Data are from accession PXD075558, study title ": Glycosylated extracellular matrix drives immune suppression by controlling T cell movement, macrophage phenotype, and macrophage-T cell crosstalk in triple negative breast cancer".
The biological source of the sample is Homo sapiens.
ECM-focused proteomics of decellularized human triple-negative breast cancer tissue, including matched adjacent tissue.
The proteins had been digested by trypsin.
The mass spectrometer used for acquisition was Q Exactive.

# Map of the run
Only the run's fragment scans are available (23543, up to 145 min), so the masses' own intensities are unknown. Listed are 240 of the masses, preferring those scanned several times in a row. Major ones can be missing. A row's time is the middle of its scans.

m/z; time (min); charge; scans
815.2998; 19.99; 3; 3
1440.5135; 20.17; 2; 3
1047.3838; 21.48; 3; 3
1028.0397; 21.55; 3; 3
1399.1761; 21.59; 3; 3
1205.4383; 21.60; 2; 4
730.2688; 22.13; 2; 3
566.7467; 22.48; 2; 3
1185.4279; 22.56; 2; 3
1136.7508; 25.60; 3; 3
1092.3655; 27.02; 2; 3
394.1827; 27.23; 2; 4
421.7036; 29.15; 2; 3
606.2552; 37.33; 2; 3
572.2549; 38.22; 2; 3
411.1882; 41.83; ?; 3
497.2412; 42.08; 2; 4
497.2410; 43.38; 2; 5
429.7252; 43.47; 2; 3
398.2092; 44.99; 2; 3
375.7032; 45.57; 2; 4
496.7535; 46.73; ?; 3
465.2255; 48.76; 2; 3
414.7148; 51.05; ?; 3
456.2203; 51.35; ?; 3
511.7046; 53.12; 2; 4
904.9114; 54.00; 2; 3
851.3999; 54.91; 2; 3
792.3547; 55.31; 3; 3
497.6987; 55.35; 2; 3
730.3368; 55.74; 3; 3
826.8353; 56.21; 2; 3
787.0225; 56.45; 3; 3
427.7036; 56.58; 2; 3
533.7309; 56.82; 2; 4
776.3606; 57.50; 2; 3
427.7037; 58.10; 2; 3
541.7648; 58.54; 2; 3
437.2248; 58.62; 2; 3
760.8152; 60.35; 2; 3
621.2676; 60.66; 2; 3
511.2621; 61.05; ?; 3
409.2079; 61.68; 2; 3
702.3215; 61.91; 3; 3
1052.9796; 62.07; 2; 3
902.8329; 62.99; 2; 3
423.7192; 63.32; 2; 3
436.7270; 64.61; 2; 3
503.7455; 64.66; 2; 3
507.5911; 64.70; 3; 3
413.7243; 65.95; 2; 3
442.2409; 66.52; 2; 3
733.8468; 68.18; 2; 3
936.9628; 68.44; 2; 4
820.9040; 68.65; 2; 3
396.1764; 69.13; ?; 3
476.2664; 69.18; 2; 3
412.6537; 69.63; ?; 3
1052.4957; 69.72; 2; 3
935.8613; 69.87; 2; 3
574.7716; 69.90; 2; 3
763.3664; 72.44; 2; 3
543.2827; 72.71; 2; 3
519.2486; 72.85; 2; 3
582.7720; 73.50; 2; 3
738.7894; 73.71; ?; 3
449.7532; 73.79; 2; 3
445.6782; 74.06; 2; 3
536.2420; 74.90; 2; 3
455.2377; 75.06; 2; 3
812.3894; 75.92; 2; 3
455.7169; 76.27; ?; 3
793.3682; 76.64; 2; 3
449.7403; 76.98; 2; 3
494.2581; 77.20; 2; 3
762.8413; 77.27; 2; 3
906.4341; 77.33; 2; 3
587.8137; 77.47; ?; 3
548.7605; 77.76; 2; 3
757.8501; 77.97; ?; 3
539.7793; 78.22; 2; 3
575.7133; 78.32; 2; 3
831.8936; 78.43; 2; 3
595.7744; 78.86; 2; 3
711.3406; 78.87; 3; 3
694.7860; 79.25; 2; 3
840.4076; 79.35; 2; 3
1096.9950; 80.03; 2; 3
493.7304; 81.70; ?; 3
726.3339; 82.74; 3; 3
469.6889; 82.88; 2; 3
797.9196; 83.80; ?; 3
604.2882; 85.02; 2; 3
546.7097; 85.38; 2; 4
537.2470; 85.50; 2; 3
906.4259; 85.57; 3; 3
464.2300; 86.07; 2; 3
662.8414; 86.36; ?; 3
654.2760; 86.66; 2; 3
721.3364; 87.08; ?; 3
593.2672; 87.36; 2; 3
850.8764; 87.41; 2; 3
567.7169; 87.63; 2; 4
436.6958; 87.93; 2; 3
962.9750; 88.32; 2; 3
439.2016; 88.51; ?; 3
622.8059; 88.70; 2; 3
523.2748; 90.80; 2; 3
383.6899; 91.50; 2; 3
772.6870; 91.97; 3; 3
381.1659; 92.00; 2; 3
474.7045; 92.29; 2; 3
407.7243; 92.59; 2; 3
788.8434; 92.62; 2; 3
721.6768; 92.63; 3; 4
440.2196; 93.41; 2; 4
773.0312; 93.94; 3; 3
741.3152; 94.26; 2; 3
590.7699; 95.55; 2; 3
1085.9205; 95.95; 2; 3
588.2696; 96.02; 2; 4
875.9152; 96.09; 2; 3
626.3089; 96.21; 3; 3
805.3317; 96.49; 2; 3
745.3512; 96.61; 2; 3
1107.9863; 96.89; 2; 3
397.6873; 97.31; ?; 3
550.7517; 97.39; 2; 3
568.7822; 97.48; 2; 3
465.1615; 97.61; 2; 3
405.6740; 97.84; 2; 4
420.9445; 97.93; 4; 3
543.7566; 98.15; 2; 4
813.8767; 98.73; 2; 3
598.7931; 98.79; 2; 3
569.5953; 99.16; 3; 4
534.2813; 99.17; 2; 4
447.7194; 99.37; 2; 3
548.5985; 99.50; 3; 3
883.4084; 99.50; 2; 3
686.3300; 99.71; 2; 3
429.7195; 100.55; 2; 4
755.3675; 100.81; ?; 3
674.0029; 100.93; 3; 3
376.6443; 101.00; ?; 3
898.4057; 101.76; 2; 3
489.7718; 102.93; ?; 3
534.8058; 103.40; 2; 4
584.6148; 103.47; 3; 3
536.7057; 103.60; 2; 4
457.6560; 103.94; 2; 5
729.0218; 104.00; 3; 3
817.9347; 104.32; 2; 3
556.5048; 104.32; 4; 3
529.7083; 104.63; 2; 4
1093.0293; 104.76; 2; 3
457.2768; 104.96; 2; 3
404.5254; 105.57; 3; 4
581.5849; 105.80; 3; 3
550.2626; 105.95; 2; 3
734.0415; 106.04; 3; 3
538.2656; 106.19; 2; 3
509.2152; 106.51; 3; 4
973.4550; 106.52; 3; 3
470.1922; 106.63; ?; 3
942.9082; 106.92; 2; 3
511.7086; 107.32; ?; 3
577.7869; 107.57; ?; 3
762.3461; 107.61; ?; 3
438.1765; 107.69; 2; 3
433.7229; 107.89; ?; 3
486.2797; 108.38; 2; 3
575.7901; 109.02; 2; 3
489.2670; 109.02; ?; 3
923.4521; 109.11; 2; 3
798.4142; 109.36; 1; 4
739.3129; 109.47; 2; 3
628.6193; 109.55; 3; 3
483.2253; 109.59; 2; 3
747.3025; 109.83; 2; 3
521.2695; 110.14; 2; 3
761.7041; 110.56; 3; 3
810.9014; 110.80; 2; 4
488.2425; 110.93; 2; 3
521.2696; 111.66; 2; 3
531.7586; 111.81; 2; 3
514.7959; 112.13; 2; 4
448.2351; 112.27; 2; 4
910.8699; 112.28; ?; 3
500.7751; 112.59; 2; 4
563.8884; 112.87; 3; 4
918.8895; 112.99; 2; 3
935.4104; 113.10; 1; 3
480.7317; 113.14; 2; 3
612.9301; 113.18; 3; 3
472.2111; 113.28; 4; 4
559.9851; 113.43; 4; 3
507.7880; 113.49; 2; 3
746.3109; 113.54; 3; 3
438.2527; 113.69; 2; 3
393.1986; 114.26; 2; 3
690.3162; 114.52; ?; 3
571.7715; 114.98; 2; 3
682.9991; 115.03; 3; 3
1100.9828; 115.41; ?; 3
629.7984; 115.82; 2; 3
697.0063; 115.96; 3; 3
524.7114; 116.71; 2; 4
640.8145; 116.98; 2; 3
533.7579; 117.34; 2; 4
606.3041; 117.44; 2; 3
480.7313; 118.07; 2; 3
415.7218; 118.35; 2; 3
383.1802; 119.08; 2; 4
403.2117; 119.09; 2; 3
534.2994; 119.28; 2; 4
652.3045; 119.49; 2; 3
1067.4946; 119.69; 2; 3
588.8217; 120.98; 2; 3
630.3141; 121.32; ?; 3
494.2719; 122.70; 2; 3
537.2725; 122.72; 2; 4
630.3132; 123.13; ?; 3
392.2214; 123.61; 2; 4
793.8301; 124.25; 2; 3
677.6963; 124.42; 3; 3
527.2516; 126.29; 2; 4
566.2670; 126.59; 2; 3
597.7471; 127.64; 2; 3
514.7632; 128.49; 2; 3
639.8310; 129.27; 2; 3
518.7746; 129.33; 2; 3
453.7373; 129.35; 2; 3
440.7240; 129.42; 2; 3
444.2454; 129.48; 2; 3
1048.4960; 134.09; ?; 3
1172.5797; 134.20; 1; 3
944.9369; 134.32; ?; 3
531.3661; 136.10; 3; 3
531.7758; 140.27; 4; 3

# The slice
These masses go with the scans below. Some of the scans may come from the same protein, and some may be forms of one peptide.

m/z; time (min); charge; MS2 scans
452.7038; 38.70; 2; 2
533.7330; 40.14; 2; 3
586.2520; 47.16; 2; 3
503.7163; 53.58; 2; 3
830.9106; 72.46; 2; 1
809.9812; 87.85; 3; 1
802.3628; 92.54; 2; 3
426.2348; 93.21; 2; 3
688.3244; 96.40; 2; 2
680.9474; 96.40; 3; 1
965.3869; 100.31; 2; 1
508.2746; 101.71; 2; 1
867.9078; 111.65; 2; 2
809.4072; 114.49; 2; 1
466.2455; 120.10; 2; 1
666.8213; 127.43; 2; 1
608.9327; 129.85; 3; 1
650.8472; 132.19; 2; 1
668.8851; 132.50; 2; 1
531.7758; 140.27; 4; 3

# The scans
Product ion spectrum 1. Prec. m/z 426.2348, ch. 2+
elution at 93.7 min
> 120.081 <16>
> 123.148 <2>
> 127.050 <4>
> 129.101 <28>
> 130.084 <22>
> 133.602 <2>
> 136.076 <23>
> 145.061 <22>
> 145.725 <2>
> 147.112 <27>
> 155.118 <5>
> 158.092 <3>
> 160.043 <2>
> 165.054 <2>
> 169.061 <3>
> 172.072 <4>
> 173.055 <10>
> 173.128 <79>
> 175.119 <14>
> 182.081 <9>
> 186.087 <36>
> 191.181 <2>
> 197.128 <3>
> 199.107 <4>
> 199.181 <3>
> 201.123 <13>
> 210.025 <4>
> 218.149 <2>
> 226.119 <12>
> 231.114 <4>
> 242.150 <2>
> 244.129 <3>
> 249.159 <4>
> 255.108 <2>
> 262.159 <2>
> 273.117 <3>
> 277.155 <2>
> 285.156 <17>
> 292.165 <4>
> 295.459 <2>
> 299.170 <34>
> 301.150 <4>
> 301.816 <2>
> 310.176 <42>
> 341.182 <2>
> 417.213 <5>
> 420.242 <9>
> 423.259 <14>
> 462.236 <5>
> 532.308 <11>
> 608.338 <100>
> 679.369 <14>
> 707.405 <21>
Leading candidate: [Carbamyl]-TVGQLYK - very likely
Protein: Myosin-9 (MYH9, P35579) (or a close relative)
Interpreted peaks: y1 = 147.112, y2 = 310.176, y3 = 423.259, y5 = 608.338, y6 = 707.405, b1 = 145.061, b2 = 244.129, b3 = 301.150, y1-H2O = 129.101, y1-NH3 = 130.084, y2-H2O = 292.165, b2-H2O = 226.119, internal-GQ-CO = 158.092, internal-GQ = 186.087, internal-QL = 242.150, internal-LY-CO = 249.159, internal-LY = 277.155, internal-VGQ = 285.156, internal-GQL = 299.170, internal-GQLY = 462.236, Y immonium = 136.076

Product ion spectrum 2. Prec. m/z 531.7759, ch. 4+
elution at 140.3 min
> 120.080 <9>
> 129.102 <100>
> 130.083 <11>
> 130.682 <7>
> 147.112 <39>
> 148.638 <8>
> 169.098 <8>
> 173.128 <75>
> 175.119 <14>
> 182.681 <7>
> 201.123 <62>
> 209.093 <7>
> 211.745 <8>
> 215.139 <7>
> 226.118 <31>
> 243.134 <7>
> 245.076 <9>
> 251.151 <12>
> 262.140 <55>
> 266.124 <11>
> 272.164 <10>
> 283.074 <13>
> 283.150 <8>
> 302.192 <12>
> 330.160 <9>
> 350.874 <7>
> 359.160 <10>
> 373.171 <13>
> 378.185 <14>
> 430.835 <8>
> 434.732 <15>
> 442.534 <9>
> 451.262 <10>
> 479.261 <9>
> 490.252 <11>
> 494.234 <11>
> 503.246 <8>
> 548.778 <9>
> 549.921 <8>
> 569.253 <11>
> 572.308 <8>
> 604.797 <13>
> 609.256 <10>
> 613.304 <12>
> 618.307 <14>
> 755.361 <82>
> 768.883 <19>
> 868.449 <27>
Leading candidate: VDKDLQSLEDILHQVEN[Deamidated]K - very likely
Protein: Fibrinogen gamma chain (FGG, P02679)
Interpreted peaks: y1 = 147.112, y2 = 262.140, y4 = 490.252, y5 = 618.307, y6 = 755.361, y6^2 = 378.185, y7 = 868.449, y7^2 = 434.732, y9^2 = 548.778, y10^2 = 613.304, y1-H2O = 129.102, y3-H2O = 373.171, y10-NH3^2 = 604.797, y13-NH3^2 = 768.883, internal-DILH = 479.261, internal-HQVE = 494.234

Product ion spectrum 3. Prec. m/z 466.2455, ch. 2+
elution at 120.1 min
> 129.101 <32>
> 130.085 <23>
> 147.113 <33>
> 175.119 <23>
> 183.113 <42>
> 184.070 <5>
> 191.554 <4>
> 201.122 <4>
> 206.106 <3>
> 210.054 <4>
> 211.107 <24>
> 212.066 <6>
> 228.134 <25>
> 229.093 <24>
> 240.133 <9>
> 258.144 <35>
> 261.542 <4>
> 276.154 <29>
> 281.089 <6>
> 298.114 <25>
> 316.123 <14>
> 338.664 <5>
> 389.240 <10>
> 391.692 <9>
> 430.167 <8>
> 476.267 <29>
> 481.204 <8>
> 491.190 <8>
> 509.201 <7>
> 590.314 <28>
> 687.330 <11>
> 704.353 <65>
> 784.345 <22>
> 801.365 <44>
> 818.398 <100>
Leading candidate: LNNNSIEK - near certain
Protein: Prolargin (PRELP, P51888)
Interpreted peaks: y1 = 147.113, y2 = 276.154, y3 = 389.240, y4 = 476.267, y5 = 590.314, y6 = 704.353, y7 = 818.398, b2 = 228.134, y1-H2O = 129.101, y1-NH3 = 130.085, y2-H2O = 258.144, y6-NH3 = 687.330, y7-NH3 = 801.365, b2-NH3 = 211.107, internal-SI-H2O = 183.113, internal-SI = 201.122, internal-NN = 229.093, internal-NNS-H2O = 298.114, internal-NNS = 316.123, internal-NNNS = 430.167

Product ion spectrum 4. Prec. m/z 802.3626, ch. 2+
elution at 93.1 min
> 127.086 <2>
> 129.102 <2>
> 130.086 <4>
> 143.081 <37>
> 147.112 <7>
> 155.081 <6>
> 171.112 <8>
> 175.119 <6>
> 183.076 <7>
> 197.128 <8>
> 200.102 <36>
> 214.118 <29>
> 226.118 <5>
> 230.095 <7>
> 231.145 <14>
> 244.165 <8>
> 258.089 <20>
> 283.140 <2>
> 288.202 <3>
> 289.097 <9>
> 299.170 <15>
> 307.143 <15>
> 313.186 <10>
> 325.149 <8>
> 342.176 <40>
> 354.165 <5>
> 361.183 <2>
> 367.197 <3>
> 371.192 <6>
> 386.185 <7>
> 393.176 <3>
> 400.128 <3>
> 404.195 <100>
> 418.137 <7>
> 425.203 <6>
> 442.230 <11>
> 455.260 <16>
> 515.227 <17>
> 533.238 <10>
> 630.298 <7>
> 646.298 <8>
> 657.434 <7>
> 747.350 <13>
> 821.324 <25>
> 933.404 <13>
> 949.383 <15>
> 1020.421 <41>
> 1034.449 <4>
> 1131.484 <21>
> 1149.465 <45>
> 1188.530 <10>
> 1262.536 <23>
Leading candidate: [Carbamyl]-VAQLEAQC[Carbamidomethyl]QEPC[Carbamidomethyl]K - very likely
Protein: Fibrinogen gamma chain (FGG, P02679)
Interpreted peaks: y1 = 147.112, y2 = 307.143, y3 = 404.195, y4 = 533.238, y6 = 821.324, y7 = 949.383, y8 = 1020.421, y9 = 1149.465, y10 = 1262.536, b1 = 143.081, b2 = 214.118, b3 = 342.176, b4 = 455.260, y1-H2O = 129.102, y1-NH3 = 130.086, y3-H2O = 386.185, y4-H2O = 515.227, b3-NH3 = 325.149, internal-AQ = 200.102, internal-PC[Carbamidomethyl]-CO = 230.095, internal-PC[Carbamidomethyl] = 258.089, internal-QC[Carbamidomethyl] = 289.097, internal-AQL = 313.186, internal-QLE = 371.192, internal-C[Carbamidomethyl]QE-H2O = 400.128, internal-C[Carbamidomethyl]QE = 418.137, internal-AQLE = 442.230

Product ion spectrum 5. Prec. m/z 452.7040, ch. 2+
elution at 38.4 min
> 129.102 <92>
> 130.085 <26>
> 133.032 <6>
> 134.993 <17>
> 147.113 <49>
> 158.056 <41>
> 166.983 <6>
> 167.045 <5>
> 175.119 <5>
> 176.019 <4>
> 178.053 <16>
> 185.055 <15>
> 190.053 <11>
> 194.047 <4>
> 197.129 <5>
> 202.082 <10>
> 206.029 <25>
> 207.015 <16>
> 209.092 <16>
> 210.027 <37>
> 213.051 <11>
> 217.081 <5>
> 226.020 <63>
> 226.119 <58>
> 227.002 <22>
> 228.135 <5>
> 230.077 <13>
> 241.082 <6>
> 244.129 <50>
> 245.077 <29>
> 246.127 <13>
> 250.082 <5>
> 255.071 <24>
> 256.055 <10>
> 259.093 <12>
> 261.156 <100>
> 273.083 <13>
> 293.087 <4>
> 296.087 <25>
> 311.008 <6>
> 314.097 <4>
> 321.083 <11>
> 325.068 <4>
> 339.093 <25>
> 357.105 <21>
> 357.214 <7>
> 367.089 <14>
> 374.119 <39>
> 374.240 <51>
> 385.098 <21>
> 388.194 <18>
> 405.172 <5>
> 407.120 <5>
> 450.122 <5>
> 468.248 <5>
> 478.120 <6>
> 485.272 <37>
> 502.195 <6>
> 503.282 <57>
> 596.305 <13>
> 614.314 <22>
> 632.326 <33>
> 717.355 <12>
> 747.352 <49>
Leading candidate: [Carbamyl]-NDEELNK - very likely
Protein: Histone H2A type 1-B/E (H2AC4, P04908) (or a close relative)
Interpreted peaks: y1 = 147.113, y2 = 261.156, y3 = 374.240, y4 = 503.282, y5 = 632.326, y6 = 747.352, b1 = 158.056, b2 = 273.083, y1-H2O = 129.102, y1-NH3 = 130.085, y2-NH3 = 244.129, y3-NH3 = 357.214, y4-H2O = 485.272, y5-H2O = 614.314, b2-H2O = 255.071, b2-NH3 = 256.055, b3-NH3 = 385.098, internal-DE-CO = 217.081, internal-LN = 228.135, internal-EE-H2O = 241.082, internal-DE = 245.077, internal-EE = 259.093, internal-DEE = 374.119

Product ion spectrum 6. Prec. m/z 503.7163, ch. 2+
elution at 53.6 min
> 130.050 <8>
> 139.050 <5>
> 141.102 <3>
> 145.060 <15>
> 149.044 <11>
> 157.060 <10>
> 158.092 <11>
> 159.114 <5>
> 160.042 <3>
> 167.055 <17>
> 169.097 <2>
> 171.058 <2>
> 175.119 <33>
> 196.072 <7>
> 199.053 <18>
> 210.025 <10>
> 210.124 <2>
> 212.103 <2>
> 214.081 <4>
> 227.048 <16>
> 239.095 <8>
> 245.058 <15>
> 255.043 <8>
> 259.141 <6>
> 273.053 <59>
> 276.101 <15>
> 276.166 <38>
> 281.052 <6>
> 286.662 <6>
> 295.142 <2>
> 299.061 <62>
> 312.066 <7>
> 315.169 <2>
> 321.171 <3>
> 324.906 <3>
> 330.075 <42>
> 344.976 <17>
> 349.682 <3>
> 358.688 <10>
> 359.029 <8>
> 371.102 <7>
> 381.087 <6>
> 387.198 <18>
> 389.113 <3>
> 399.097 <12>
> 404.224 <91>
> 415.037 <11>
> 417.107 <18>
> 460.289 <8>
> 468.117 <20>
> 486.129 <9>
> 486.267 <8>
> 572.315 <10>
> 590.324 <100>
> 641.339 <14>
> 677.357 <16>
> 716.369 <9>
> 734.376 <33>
Leading candidate: C[Pyro-carbamidomethyl]EGSSVQTR - likely
Protein: Thrombospondin-1 (THBS1, P07996), if the peptide is right
Interpreted peaks: y1 = 175.119, y2 = 276.166, y3 = 404.224, y5 = 590.324, y6 = 677.357, y7 = 734.376, b2 = 273.053, b3 = 330.075, b4 = 417.107, y1-NH3 = 158.092, y2-NH3 = 259.141, y3-NH3 = 387.198, y4-NH3 = 486.267, y5-H2O = 572.315, y5-H2O^2 = 286.662, y7-H2O = 716.369, y7-H2O^2 = 358.688, b2-H2O = 255.043, b3-H2O = 312.066, b4-H2O = 399.097, b5-H2O = 486.129, a2 = 245.058, a4 = 389.113, internal-GS = 145.060

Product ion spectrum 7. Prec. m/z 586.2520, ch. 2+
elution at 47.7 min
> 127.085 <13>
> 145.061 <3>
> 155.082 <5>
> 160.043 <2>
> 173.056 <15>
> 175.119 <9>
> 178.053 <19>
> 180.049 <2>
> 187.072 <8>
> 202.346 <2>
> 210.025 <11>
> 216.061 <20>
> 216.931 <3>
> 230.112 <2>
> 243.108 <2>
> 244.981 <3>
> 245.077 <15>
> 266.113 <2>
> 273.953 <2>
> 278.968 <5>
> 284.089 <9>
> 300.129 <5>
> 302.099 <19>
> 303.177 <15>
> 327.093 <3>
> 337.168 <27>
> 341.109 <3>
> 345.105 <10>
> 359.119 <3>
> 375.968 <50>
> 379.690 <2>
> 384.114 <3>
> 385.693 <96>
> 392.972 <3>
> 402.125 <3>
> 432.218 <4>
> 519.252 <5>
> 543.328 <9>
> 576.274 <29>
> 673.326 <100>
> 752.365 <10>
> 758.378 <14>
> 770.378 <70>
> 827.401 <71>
Leading candidate: [Carbamyl]-GDEGPPGSEGAR - likely
Protein: Collagen alpha-1(VI) chain (COL6A1, P12109), if the peptide is right
Interpreted peaks: y1 = 175.119, y3 = 303.177, y4 = 432.218, y5 = 519.252, y6 = 576.274, y7 = 673.326, y7^2 = 337.168, y8 = 770.378, y8^2 = 385.693, y9 = 827.401, b2 = 216.061, b3 = 345.105, b4 = 402.125, y8-H2O = 752.365, b3-H2O = 327.093, b4-H2O = 384.114, internal-GP-CO = 127.085, internal-GS = 145.061, internal-GP = 155.082, internal-EG = 187.072, internal-DE = 245.077, internal-DEG-H2O = 284.089, internal-DEG = 302.099

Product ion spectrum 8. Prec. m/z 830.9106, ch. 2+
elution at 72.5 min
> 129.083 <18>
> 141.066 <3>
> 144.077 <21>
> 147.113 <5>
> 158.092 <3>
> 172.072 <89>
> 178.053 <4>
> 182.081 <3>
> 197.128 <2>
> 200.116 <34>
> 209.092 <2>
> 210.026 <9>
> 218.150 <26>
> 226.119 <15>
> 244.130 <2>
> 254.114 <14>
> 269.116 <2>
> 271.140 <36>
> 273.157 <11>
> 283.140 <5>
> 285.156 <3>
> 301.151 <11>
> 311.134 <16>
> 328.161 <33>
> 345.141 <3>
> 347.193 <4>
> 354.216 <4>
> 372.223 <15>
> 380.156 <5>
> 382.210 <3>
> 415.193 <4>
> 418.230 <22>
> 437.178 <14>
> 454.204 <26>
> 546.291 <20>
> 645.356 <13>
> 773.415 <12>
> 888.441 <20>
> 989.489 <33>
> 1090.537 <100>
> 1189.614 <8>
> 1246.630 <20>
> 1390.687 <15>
Leading candidate: [Carbamyl]-QVGSGVTTDQVQAEAK - very likely
Protein: Immunoglobulin heavy constant mu (IGHM, P01871) (or a close relative)
Interpreted peaks: y1 = 147.113, y2 = 218.150, y3 = 347.193, y4 = 418.230, y5 = 546.291, y6 = 645.356, y7 = 773.415, y8 = 888.441, y9 = 989.489, y10 = 1090.537, y11 = 1189.614, y12 = 1246.630, y14 = 1390.687, b1 = 172.072, b2 = 271.140, b3 = 328.161, b4 = 415.193, b2-NH3 = 254.114, b3-NH3 = 311.134, b5-H2O = 454.204, a1 = 144.077, internal-VGS-H2O = 226.119, internal-VGS = 244.130, internal-VGSG = 301.151, internal-TDQ = 345.141

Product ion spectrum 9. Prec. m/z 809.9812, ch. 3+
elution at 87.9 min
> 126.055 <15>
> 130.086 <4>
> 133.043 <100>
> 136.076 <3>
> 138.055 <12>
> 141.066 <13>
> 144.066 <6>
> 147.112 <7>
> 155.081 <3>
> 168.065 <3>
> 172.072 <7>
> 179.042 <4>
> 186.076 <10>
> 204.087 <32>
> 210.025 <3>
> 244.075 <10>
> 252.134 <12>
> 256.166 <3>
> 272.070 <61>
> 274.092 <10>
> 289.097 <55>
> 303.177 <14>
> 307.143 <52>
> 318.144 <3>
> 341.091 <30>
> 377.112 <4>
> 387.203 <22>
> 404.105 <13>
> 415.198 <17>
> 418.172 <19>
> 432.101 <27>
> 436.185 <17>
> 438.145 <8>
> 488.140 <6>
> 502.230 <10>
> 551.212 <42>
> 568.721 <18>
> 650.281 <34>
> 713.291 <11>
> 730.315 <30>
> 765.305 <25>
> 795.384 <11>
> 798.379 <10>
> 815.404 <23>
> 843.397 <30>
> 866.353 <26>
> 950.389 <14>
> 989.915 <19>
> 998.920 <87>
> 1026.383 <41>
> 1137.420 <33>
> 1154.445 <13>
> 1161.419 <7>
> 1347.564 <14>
Leading candidate: C[Pyro-carbamidomethyl]GAC[Carbamidomethyl]PPGYSGNGIQC[Carbamidomethyl]TDVDEC[Carbamidomethyl]K - likely
Protein: Thrombospondin-1 (THBS1, P07996), if the peptide is right
Interpreted peaks: y1 = 147.112, y2 = 307.143, y3 = 436.185, y4 = 551.212, y5 = 650.281, y6 = 765.305, y7 = 866.353, y8 = 1026.383, y9 = 1154.445, y17^2 = 950.389, y18^2 = 998.920, b3 = 272.070, b4 = 432.101, y1-NH3 = 130.086, y3-H2O = 418.172, y9-NH3 = 1137.420, y9-H2O^2 = 568.721, y18-H2O^2 = 989.915, a3 = 244.075, a4 = 404.105, internal-PG = 155.081, internal-GN = 172.072, internal-PPG = 252.134, internal-QC[Carbamidomethyl] = 289.097, internal-PGY = 318.144, internal-C[Carbamidomethyl]TD = 377.112, internal-PPGY = 415.198, internal-PPGYS = 502.230, C(cam) immonium = 133.043, Y immonium = 136.076

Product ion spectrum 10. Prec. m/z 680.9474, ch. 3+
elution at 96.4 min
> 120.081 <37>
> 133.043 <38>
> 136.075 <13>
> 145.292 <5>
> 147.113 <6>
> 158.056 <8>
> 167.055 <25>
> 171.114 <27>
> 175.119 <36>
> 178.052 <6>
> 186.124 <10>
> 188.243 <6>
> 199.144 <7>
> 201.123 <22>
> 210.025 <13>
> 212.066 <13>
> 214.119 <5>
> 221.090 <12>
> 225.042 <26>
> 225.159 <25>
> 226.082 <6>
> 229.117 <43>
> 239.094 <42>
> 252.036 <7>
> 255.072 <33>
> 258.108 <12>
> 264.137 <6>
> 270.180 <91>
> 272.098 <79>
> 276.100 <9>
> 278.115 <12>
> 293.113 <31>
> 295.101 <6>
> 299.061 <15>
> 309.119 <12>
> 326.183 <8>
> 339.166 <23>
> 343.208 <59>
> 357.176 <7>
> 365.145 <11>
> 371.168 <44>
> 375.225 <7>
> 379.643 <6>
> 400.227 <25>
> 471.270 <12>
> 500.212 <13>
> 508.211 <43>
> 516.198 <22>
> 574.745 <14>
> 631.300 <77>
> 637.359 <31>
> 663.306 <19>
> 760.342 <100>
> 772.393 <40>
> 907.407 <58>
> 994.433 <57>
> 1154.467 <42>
Leading candidate: [Carbamyl]-NNVEQVC[Carbamidomethyl]C[Carbamidomethyl]SFEC[Carbamidomethyl]QPAR - very likely
Protein: Collagen alpha-1(VI) chain (COL6A1, P12109)
Interpreted peaks: y1 = 175.119, y3 = 343.208, y4 = 471.270, y5 = 631.300, y6 = 760.342, y7 = 907.407, y8 = 994.433, y9 = 1154.467, b1 = 158.056, b2 = 272.098, b3 = 371.168, b4 = 500.212, y3-NH3 = 326.183, b2-NH3 = 255.072, internal-NV-CO = 186.124, internal-VE-CO = 201.123, internal-NV = 214.119, internal-VE = 229.117, internal-EQ = 258.108, internal-VEQ-H2O = 339.166, internal-VEQ = 357.176, F immonium = 120.081, C(cam) immonium = 133.043

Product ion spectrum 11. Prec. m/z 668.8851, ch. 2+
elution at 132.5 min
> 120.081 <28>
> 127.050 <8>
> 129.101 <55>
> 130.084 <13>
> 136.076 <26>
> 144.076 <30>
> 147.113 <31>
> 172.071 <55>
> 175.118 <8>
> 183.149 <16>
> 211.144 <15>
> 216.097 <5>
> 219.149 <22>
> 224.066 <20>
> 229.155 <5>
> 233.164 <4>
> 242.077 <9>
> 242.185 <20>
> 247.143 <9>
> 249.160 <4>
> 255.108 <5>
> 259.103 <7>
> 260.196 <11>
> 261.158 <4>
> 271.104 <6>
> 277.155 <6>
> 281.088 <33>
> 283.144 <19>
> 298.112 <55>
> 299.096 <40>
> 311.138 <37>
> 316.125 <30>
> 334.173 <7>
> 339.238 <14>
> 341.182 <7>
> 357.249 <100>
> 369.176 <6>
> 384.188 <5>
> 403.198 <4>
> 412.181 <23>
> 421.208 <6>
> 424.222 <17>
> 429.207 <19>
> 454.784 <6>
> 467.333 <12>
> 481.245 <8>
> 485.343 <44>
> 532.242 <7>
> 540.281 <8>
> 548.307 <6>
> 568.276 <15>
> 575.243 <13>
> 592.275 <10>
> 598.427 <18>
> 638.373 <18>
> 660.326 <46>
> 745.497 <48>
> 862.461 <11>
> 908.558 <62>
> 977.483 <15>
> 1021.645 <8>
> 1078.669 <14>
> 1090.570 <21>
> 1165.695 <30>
Leading candidate: [Carbamyl]-QSGLYFIKPLK - very likely
Protein: Fibrinogen gamma chain (FGG, P02679)
Interpreted peaks: y1 = 147.113, y2 = 260.196, y3 = 357.249, y4 = 485.343, y5 = 598.427, y6 = 745.497, y7 = 908.558, y7^2 = 454.784, y8 = 1021.645, y9 = 1078.669, y10 = 1165.695, b1 = 172.071, b2 = 259.103, b3 = 316.125, b4 = 429.207, b5 = 592.275, y1-H2O = 129.101, y1-NH3 = 130.084, y2-H2O = 242.185, y3-H2O = 339.238, y4-H2O = 467.333, b2-NH3 = 242.077, b3-H2O = 298.112, b3-NH3 = 299.096, b4-NH3 = 412.181, b5-NH3 = 575.243, a1 = 144.076, internal-PL-CO = 183.149, internal-PL = 211.144, internal-FI-CO = 233.164, internal-LY-CO = 249.160, internal-FI = 261.158, internal-LY = 277.155, internal-YF-CO = 283.144, internal-YF = 311.138, internal-GLY = 334.173, internal-SGLY = 421.208, internal-LYF = 424.222, internal-GLYF = 481.245, F immonium = 120.081, Y immonium = 136.076

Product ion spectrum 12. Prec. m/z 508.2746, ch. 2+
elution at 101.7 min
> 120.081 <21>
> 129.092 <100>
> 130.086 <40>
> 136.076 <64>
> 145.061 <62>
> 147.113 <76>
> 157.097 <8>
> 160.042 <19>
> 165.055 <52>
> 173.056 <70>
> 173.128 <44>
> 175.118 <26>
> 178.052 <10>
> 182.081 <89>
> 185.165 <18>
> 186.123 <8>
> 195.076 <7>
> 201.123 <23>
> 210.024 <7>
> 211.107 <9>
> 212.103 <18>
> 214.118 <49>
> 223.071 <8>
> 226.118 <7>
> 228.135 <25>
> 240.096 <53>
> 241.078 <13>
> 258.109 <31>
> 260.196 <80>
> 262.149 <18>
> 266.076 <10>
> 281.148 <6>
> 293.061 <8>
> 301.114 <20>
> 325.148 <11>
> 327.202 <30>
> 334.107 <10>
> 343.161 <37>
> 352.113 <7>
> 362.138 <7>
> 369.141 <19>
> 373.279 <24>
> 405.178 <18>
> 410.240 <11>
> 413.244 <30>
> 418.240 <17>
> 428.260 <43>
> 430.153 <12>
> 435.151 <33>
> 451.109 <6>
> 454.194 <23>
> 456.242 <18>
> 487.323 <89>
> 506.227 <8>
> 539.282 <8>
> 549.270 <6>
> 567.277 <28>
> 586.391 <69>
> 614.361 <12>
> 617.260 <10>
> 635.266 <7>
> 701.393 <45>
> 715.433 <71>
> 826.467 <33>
Leading candidate: [Carbamyl]-EQEVNILK - very likely
Protein: Myosin-9 (MYH9, P35579)
Interpreted peaks: y1 = 147.113, y2 = 260.196, y3 = 373.279, y4 = 487.323, y5 = 586.391, y6 = 715.433, b1 = 173.056, b2 = 301.114, b3 = 430.153, y1-NH3 = 130.086, y7-NH3 = 826.467, y7-H2O^2 = 413.244, a1 = 145.061, internal-EVN-H2O = 325.148, internal-VNI = 327.202, internal-EVN = 343.161, internal-EVNI = 456.242

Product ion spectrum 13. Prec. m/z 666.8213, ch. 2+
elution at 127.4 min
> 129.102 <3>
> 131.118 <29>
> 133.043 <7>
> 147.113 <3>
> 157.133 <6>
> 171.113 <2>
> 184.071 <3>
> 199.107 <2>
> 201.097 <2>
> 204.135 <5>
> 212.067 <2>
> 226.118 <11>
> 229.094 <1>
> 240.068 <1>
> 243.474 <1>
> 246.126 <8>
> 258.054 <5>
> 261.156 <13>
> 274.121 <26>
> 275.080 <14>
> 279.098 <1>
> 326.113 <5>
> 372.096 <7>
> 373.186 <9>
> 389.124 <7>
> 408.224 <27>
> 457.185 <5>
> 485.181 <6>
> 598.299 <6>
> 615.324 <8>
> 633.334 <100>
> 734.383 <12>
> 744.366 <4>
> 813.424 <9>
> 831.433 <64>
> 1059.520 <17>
Leading candidate: LC[Carbamidomethyl]NNPTPQFGGK - near certain
Protein: Thrombospondin-1 (THBS1, P07996)
Interpreted peaks: y1 = 147.113, y2 = 204.135, y3 = 261.156, y4 = 408.224, y6 = 633.334, y7 = 734.383, y8 = 831.433, y10 = 1059.520, b2 = 274.121, y1-H2O = 129.102, y8-H2O = 813.424, b4-NH3 = 485.181, a2 = 246.126, internal-PT-CO = 171.113, internal-PT = 199.107, internal-NN-CO = 201.097, internal-PQ = 226.118, internal-NN = 229.094, internal-C[Carbamidomethyl]N = 275.080, internal-PQF = 373.186, internal-C[Carbamidomethyl]NN = 389.124, C(cam) immonium = 133.043

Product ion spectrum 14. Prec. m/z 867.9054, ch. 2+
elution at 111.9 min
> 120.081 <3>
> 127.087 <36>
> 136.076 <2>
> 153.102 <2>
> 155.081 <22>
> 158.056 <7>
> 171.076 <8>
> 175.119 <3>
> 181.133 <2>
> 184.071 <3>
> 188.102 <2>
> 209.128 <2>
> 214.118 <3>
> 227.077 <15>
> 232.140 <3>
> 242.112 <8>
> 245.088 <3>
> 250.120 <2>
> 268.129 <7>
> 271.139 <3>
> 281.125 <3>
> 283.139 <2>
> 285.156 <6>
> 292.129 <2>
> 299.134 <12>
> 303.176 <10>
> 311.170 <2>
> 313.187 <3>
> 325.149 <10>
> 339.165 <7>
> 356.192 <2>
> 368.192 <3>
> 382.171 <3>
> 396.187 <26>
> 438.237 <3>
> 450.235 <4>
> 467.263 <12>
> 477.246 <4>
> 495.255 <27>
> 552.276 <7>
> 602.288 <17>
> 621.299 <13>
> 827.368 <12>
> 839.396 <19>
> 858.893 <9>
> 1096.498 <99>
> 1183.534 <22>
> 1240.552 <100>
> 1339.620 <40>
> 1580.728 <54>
Leading candidate: GPP[Oxidation]GP[Oxidation]P[Oxidation]GSSGPP[Oxidation]GPAGATGR - long shot; else GPP[Oxidation]GPP[Oxidation]GSSGP[Oxidation]P[Oxidation]GPAGATGR - long shot; else GPP[Oxidation]GPP[Oxidation]GSSGPP[Oxidation]GP[Oxidation]AGATGR - long shot
Positional isomers that this scan does not fully resolve.
Protein: Collagen alpha-4(IV) chain (COL4A4, P53420), if the peptide is right
Interpreted peaks for the first candidate: y1 = 175.119, y2 = 232.140, y11^2 = 477.246, y18 = 1580.728, y19^2 = 839.396, b2 = 155.081, b3 = 268.129, b4 = 325.149, b3-H2O = 250.120, a2 = 127.087, prec-H2O^2 = 858.893, internal-SGP = 242.112, internal-GPAG = 283.139, internal-P[Oxidation]GPA = 339.165, internal-P[Oxidation]GPAG = 396.187

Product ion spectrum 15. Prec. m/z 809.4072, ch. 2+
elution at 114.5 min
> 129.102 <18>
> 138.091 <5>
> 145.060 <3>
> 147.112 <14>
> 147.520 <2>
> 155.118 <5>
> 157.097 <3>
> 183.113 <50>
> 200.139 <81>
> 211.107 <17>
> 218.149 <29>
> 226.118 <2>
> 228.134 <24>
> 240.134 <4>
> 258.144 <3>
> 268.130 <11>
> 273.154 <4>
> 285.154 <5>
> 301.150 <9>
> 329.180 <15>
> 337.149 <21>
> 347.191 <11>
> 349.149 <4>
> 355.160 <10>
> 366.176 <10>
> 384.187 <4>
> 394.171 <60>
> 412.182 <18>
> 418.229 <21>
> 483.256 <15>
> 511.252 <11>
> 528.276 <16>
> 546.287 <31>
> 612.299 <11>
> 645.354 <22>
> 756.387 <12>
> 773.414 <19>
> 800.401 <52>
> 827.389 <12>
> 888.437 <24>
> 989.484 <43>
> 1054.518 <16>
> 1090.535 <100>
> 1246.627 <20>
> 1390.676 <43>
Compared with scan 8, this peptide measures about 43.01 Da lighter. Shared peaks include scan 8's y5, y6, y7, y8, y9, y10, y12 and y14. Moved by the same mass: scan 8's b2 to 228.134, b3 to 285.154.
Leading candidate: QVGSGVTTDQVQAEAK - near certain
Protein: Immunoglobulin heavy constant mu (IGHM, P01871) (or a close relative)
Interpreted peaks: y1 = 147.112, y2 = 218.149, y3 = 347.191, y4 = 418.229, y5 = 546.287, y6 = 645.354, y7 = 773.414, y8 = 888.437, y9 = 989.484, y10 = 1090.535, y12 = 1246.627, y14 = 1390.676, b2 = 228.134, b3 = 285.154, b6 = 528.276, y1-H2O = 129.102, y3-H2O = 329.180, y7-NH3 = 756.387, b2-NH3 = 211.107, b3-NH3 = 268.130, b4-NH3 = 355.160, b5-NH3 = 412.182, b6-NH3 = 511.252, b7-NH3 = 612.299, b9-H2O = 827.389, b11-H2O = 1054.518, a2 = 200.139, prec-H2O^2 = 800.401, internal-GS = 145.060, internal-VG = 157.097, internal-GVT-H2O = 240.134, internal-GVT = 258.144, internal-VGSG = 301.150

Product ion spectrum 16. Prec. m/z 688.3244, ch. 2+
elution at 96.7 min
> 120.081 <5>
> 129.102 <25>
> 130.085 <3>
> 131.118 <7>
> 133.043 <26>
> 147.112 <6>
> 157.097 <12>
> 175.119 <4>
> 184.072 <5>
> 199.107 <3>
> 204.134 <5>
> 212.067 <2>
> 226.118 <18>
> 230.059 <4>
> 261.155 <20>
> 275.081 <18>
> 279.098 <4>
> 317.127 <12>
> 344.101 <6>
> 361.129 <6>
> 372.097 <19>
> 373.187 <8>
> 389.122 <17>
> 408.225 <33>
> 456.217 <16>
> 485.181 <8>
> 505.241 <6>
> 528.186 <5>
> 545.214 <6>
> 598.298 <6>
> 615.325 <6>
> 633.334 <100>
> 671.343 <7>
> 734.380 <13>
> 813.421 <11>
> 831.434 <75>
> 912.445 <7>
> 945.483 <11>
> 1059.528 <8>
Against scan 13, the neutral mass is about 43.01 Da heavier. Recurring here: scan 13's y1, y2, y3, y4, y6, y7, y8 and y10. Moved by the same mass: that scan's b2 to 317.127.
Leading candidate: [Carbamyl]-LC[Carbamidomethyl]NNPTPQFGGK - very likely
Protein: Thrombospondin-1 (THBS1, P07996)
Interpreted peaks: y1 = 147.112, y2 = 204.134, y3 = 261.155, y4 = 408.225, y6 = 633.334, y7 = 734.380, y8 = 831.434, y9 = 945.483, y10 = 1059.528, b1 = 157.097, b2 = 317.127, b4 = 545.214, y1-NH3 = 130.085, y8-H2O = 813.421, b4-NH3 = 528.186, a1 = 129.102, internal-PT = 199.107, internal-PQ = 226.118, internal-C[Carbamidomethyl]N = 275.081, internal-PQF = 373.187, internal-C[Carbamidomethyl]NN = 389.122, F immonium = 120.081, C(cam) immonium = 133.043

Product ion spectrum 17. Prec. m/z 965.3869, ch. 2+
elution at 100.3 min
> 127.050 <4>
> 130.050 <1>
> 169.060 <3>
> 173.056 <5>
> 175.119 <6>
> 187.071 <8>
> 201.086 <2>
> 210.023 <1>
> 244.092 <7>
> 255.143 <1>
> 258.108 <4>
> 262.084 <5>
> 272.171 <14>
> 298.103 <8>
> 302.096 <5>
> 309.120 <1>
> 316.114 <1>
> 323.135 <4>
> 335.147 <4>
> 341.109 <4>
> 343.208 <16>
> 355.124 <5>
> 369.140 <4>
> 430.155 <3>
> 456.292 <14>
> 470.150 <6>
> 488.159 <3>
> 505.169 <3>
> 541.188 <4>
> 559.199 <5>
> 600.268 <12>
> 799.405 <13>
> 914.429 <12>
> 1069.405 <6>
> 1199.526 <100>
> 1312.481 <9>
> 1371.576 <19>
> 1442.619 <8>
Leading candidate: GDEGEAGDP[Oxidation]GDDNNDIAPR - likely
Protein: Collagen alpha-1(VI) chain (COL6A1, P12109), if the peptide is right
Interpreted peaks: y1 = 175.119, y2 = 272.171, y3 = 343.208, y4 = 456.292, y7 = 799.405, y8 = 914.429, y11 = 1199.526, y11^2 = 600.268, y13 = 1371.576, y14 = 1442.619, b2 = 173.056, b3 = 302.096, b5 = 488.159, b6 = 559.199, y2-NH3 = 255.143, b4-H2O = 341.109, b5-H2O = 470.150, b6-H2O = 541.188, internal-EG-H2O = 169.060, internal-EG = 187.071, internal-EA = 201.086, internal-AGD = 244.092, internal-GEA = 258.108, internal-EGE-H2O = 298.103, internal-EGE = 316.114

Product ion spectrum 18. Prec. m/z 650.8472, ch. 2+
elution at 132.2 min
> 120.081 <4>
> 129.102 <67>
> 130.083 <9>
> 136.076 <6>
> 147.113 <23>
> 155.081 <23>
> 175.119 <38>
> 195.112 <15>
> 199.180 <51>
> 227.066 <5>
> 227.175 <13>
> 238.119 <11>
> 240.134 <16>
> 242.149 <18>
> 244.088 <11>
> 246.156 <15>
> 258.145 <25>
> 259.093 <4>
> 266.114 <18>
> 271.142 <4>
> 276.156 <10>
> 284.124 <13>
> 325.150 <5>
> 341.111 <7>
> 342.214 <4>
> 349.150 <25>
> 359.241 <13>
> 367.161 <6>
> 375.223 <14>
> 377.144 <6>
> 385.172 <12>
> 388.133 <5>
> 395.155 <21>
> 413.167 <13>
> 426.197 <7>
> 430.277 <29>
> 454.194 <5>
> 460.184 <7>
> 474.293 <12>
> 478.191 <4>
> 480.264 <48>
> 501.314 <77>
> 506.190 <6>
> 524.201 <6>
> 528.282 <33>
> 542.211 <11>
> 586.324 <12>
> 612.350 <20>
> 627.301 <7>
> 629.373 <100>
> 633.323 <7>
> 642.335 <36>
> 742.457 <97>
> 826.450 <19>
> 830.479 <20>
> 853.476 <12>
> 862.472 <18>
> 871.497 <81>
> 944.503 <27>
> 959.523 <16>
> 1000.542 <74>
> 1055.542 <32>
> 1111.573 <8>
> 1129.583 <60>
Leading candidate: [Carbamyl]-KEEELQAALAR - very likely
Protein: Myosin-9 (MYH9, P35579) (or a close relative)
Interpreted peaks: y1 = 175.119, y2 = 246.156, y3 = 359.241, y4 = 430.277, y5 = 501.314, y6 = 629.373, y7 = 742.457, y8 = 871.497, y9 = 1000.542, y10 = 1129.583, b9 = 1055.542, y3-NH3 = 342.214, y6-NH3 = 612.350, y10-H2O = 1111.573, b2-NH3 = 284.124, b3-NH3 = 413.167, b4-NH3 = 542.211, prec-NH3^2 = 642.335, internal-LQ = 242.149, internal-EE = 259.093, internal-QAA = 271.142, internal-EEE = 388.133

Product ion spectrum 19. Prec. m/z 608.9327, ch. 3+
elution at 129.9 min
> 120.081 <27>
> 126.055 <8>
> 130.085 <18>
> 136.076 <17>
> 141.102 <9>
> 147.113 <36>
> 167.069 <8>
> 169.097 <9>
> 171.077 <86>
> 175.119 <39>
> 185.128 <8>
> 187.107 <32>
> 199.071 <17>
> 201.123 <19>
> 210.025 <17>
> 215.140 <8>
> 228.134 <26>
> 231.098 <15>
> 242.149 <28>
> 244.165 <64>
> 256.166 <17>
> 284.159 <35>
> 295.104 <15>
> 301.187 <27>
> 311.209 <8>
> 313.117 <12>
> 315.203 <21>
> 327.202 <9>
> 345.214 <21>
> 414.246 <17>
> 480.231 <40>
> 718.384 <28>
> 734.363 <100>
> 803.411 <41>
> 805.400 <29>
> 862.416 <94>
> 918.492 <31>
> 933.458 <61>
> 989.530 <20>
Leading candidate: unidentified

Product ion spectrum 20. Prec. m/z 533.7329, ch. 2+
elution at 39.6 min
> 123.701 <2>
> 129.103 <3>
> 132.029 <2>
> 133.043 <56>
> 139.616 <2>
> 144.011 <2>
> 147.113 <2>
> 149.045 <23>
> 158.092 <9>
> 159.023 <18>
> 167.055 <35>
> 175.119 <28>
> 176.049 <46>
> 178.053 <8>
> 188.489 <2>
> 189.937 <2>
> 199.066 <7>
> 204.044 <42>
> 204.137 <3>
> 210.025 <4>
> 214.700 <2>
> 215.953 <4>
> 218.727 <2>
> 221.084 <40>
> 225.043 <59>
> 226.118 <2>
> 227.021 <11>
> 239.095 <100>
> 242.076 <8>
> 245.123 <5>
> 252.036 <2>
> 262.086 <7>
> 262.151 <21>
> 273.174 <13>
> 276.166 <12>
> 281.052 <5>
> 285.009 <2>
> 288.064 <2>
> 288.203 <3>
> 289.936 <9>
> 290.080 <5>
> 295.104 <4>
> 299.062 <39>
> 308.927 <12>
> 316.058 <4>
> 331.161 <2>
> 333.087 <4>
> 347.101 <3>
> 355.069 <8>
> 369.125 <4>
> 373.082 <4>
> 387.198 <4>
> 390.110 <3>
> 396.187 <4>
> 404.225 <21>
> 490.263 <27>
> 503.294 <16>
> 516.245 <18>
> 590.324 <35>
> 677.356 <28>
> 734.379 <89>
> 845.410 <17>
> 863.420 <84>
Leading candidate: [Carbamyl]-C[Carbamidomethyl]EGSSVQTR - very likely
Protein: Thrombospondin-1 (THBS1, P07996)
Interpreted peaks: y1 = 175.119, y2 = 276.166, y3 = 404.225, y4 = 503.294, y5 = 590.324, y6 = 677.356, y7 = 734.379, y8 = 863.420, b1 = 204.044, b2 = 333.087, b3 = 390.110, y1-NH3 = 158.092, y3-NH3 = 387.198, y8-H2O = 845.410, a1 = 176.049, internal-GSSV = 331.161, C(cam) immonium = 133.043

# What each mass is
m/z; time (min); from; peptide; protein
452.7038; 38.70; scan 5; [Carbamyl]-NDEELNK; H2AC4 (or a close relative)
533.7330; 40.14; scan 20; [Carbamyl]-C[Carbamidomethyl]EGSSVQTR; THBS1
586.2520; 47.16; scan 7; [Carbamyl]-GDEGPPGSEGAR (uncertain); COL6A1, if the peptide is right
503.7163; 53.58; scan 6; C[Pyro-carbamidomethyl]EGSSVQTR (uncertain); THBS1, if the peptide is right
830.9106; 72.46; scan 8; [Carbamyl]-QVGSGVTTDQVQAEAK; IGHM (or a close relative)
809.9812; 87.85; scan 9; C[Pyro-carbamidomethyl]GAC[Carbamidomethyl]PPGYSGNGIQC[Carbamidomethyl]TDVDEC[Carbamidomethyl]K (uncertain); THBS1, if the peptide is right
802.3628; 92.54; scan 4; [Carbamyl]-VAQLEAQC[Carbamidomethyl]QEPC[Carbamidomethyl]K; FGG
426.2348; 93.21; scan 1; [Carbamyl]-TVGQLYK; MYH9 (or a close relative)
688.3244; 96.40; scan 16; [Carbamyl]-LC[Carbamidomethyl]NNPTPQFGGK; THBS1
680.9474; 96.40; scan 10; [Carbamyl]-NNVEQVC[Carbamidomethyl]C[Carbamidomethyl]SFEC[Carbamidomethyl]QPAR; COL6A1
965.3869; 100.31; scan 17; GDEGEAGDP[Oxidation]GDDNNDIAPR (uncertain); COL6A1, if the peptide is right
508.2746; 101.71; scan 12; [Carbamyl]-EQEVNILK; MYH9
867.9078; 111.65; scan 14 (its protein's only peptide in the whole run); GPP[Oxidation]GP[Oxidation]P[Oxidation]GSSGPP[Oxidation]GPAGATGR (only a guess); COL4A4, if the peptide is right (rests on one peptide)
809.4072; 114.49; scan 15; QVGSGVTTDQVQAEAK; IGHM (or a close relative)
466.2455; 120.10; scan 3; LNNNSIEK; PRELP
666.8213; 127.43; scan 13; LC[Carbamidomethyl]NNPTPQFGGK; THBS1
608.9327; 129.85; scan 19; unknown; -
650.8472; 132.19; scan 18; [Carbamyl]-KEEELQAALAR; MYH9 (or a close relative)
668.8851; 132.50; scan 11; [Carbamyl]-QSGLYFIKPLK; FGG
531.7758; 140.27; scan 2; VDKDLQSLEDILHQVEN[Deamidated]K; FGG

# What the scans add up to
- Scans 1, 12 and 18: 3 peptides of Myosin-9 (MYH9, P35579). These scans cover residues 645-651, 1081-1091 and 1166-1173 of its 1960 residues. 2 of the peptides could also come from a close relative.
- Scans 2, 4 and 11: 3 peptides of Fibrinogen gamma chain (FGG, P02679). These scans cover residues 62-79, 154-166 and 189-199 of its 453 residues.
- Scans 13, 16 and 20: 2 peptides of Thrombospondin-1 (THBS1, P07996). These scans cover residues 413-421 and 518-529 of its 1170 residues. Scans 6 and 9 may belong here too.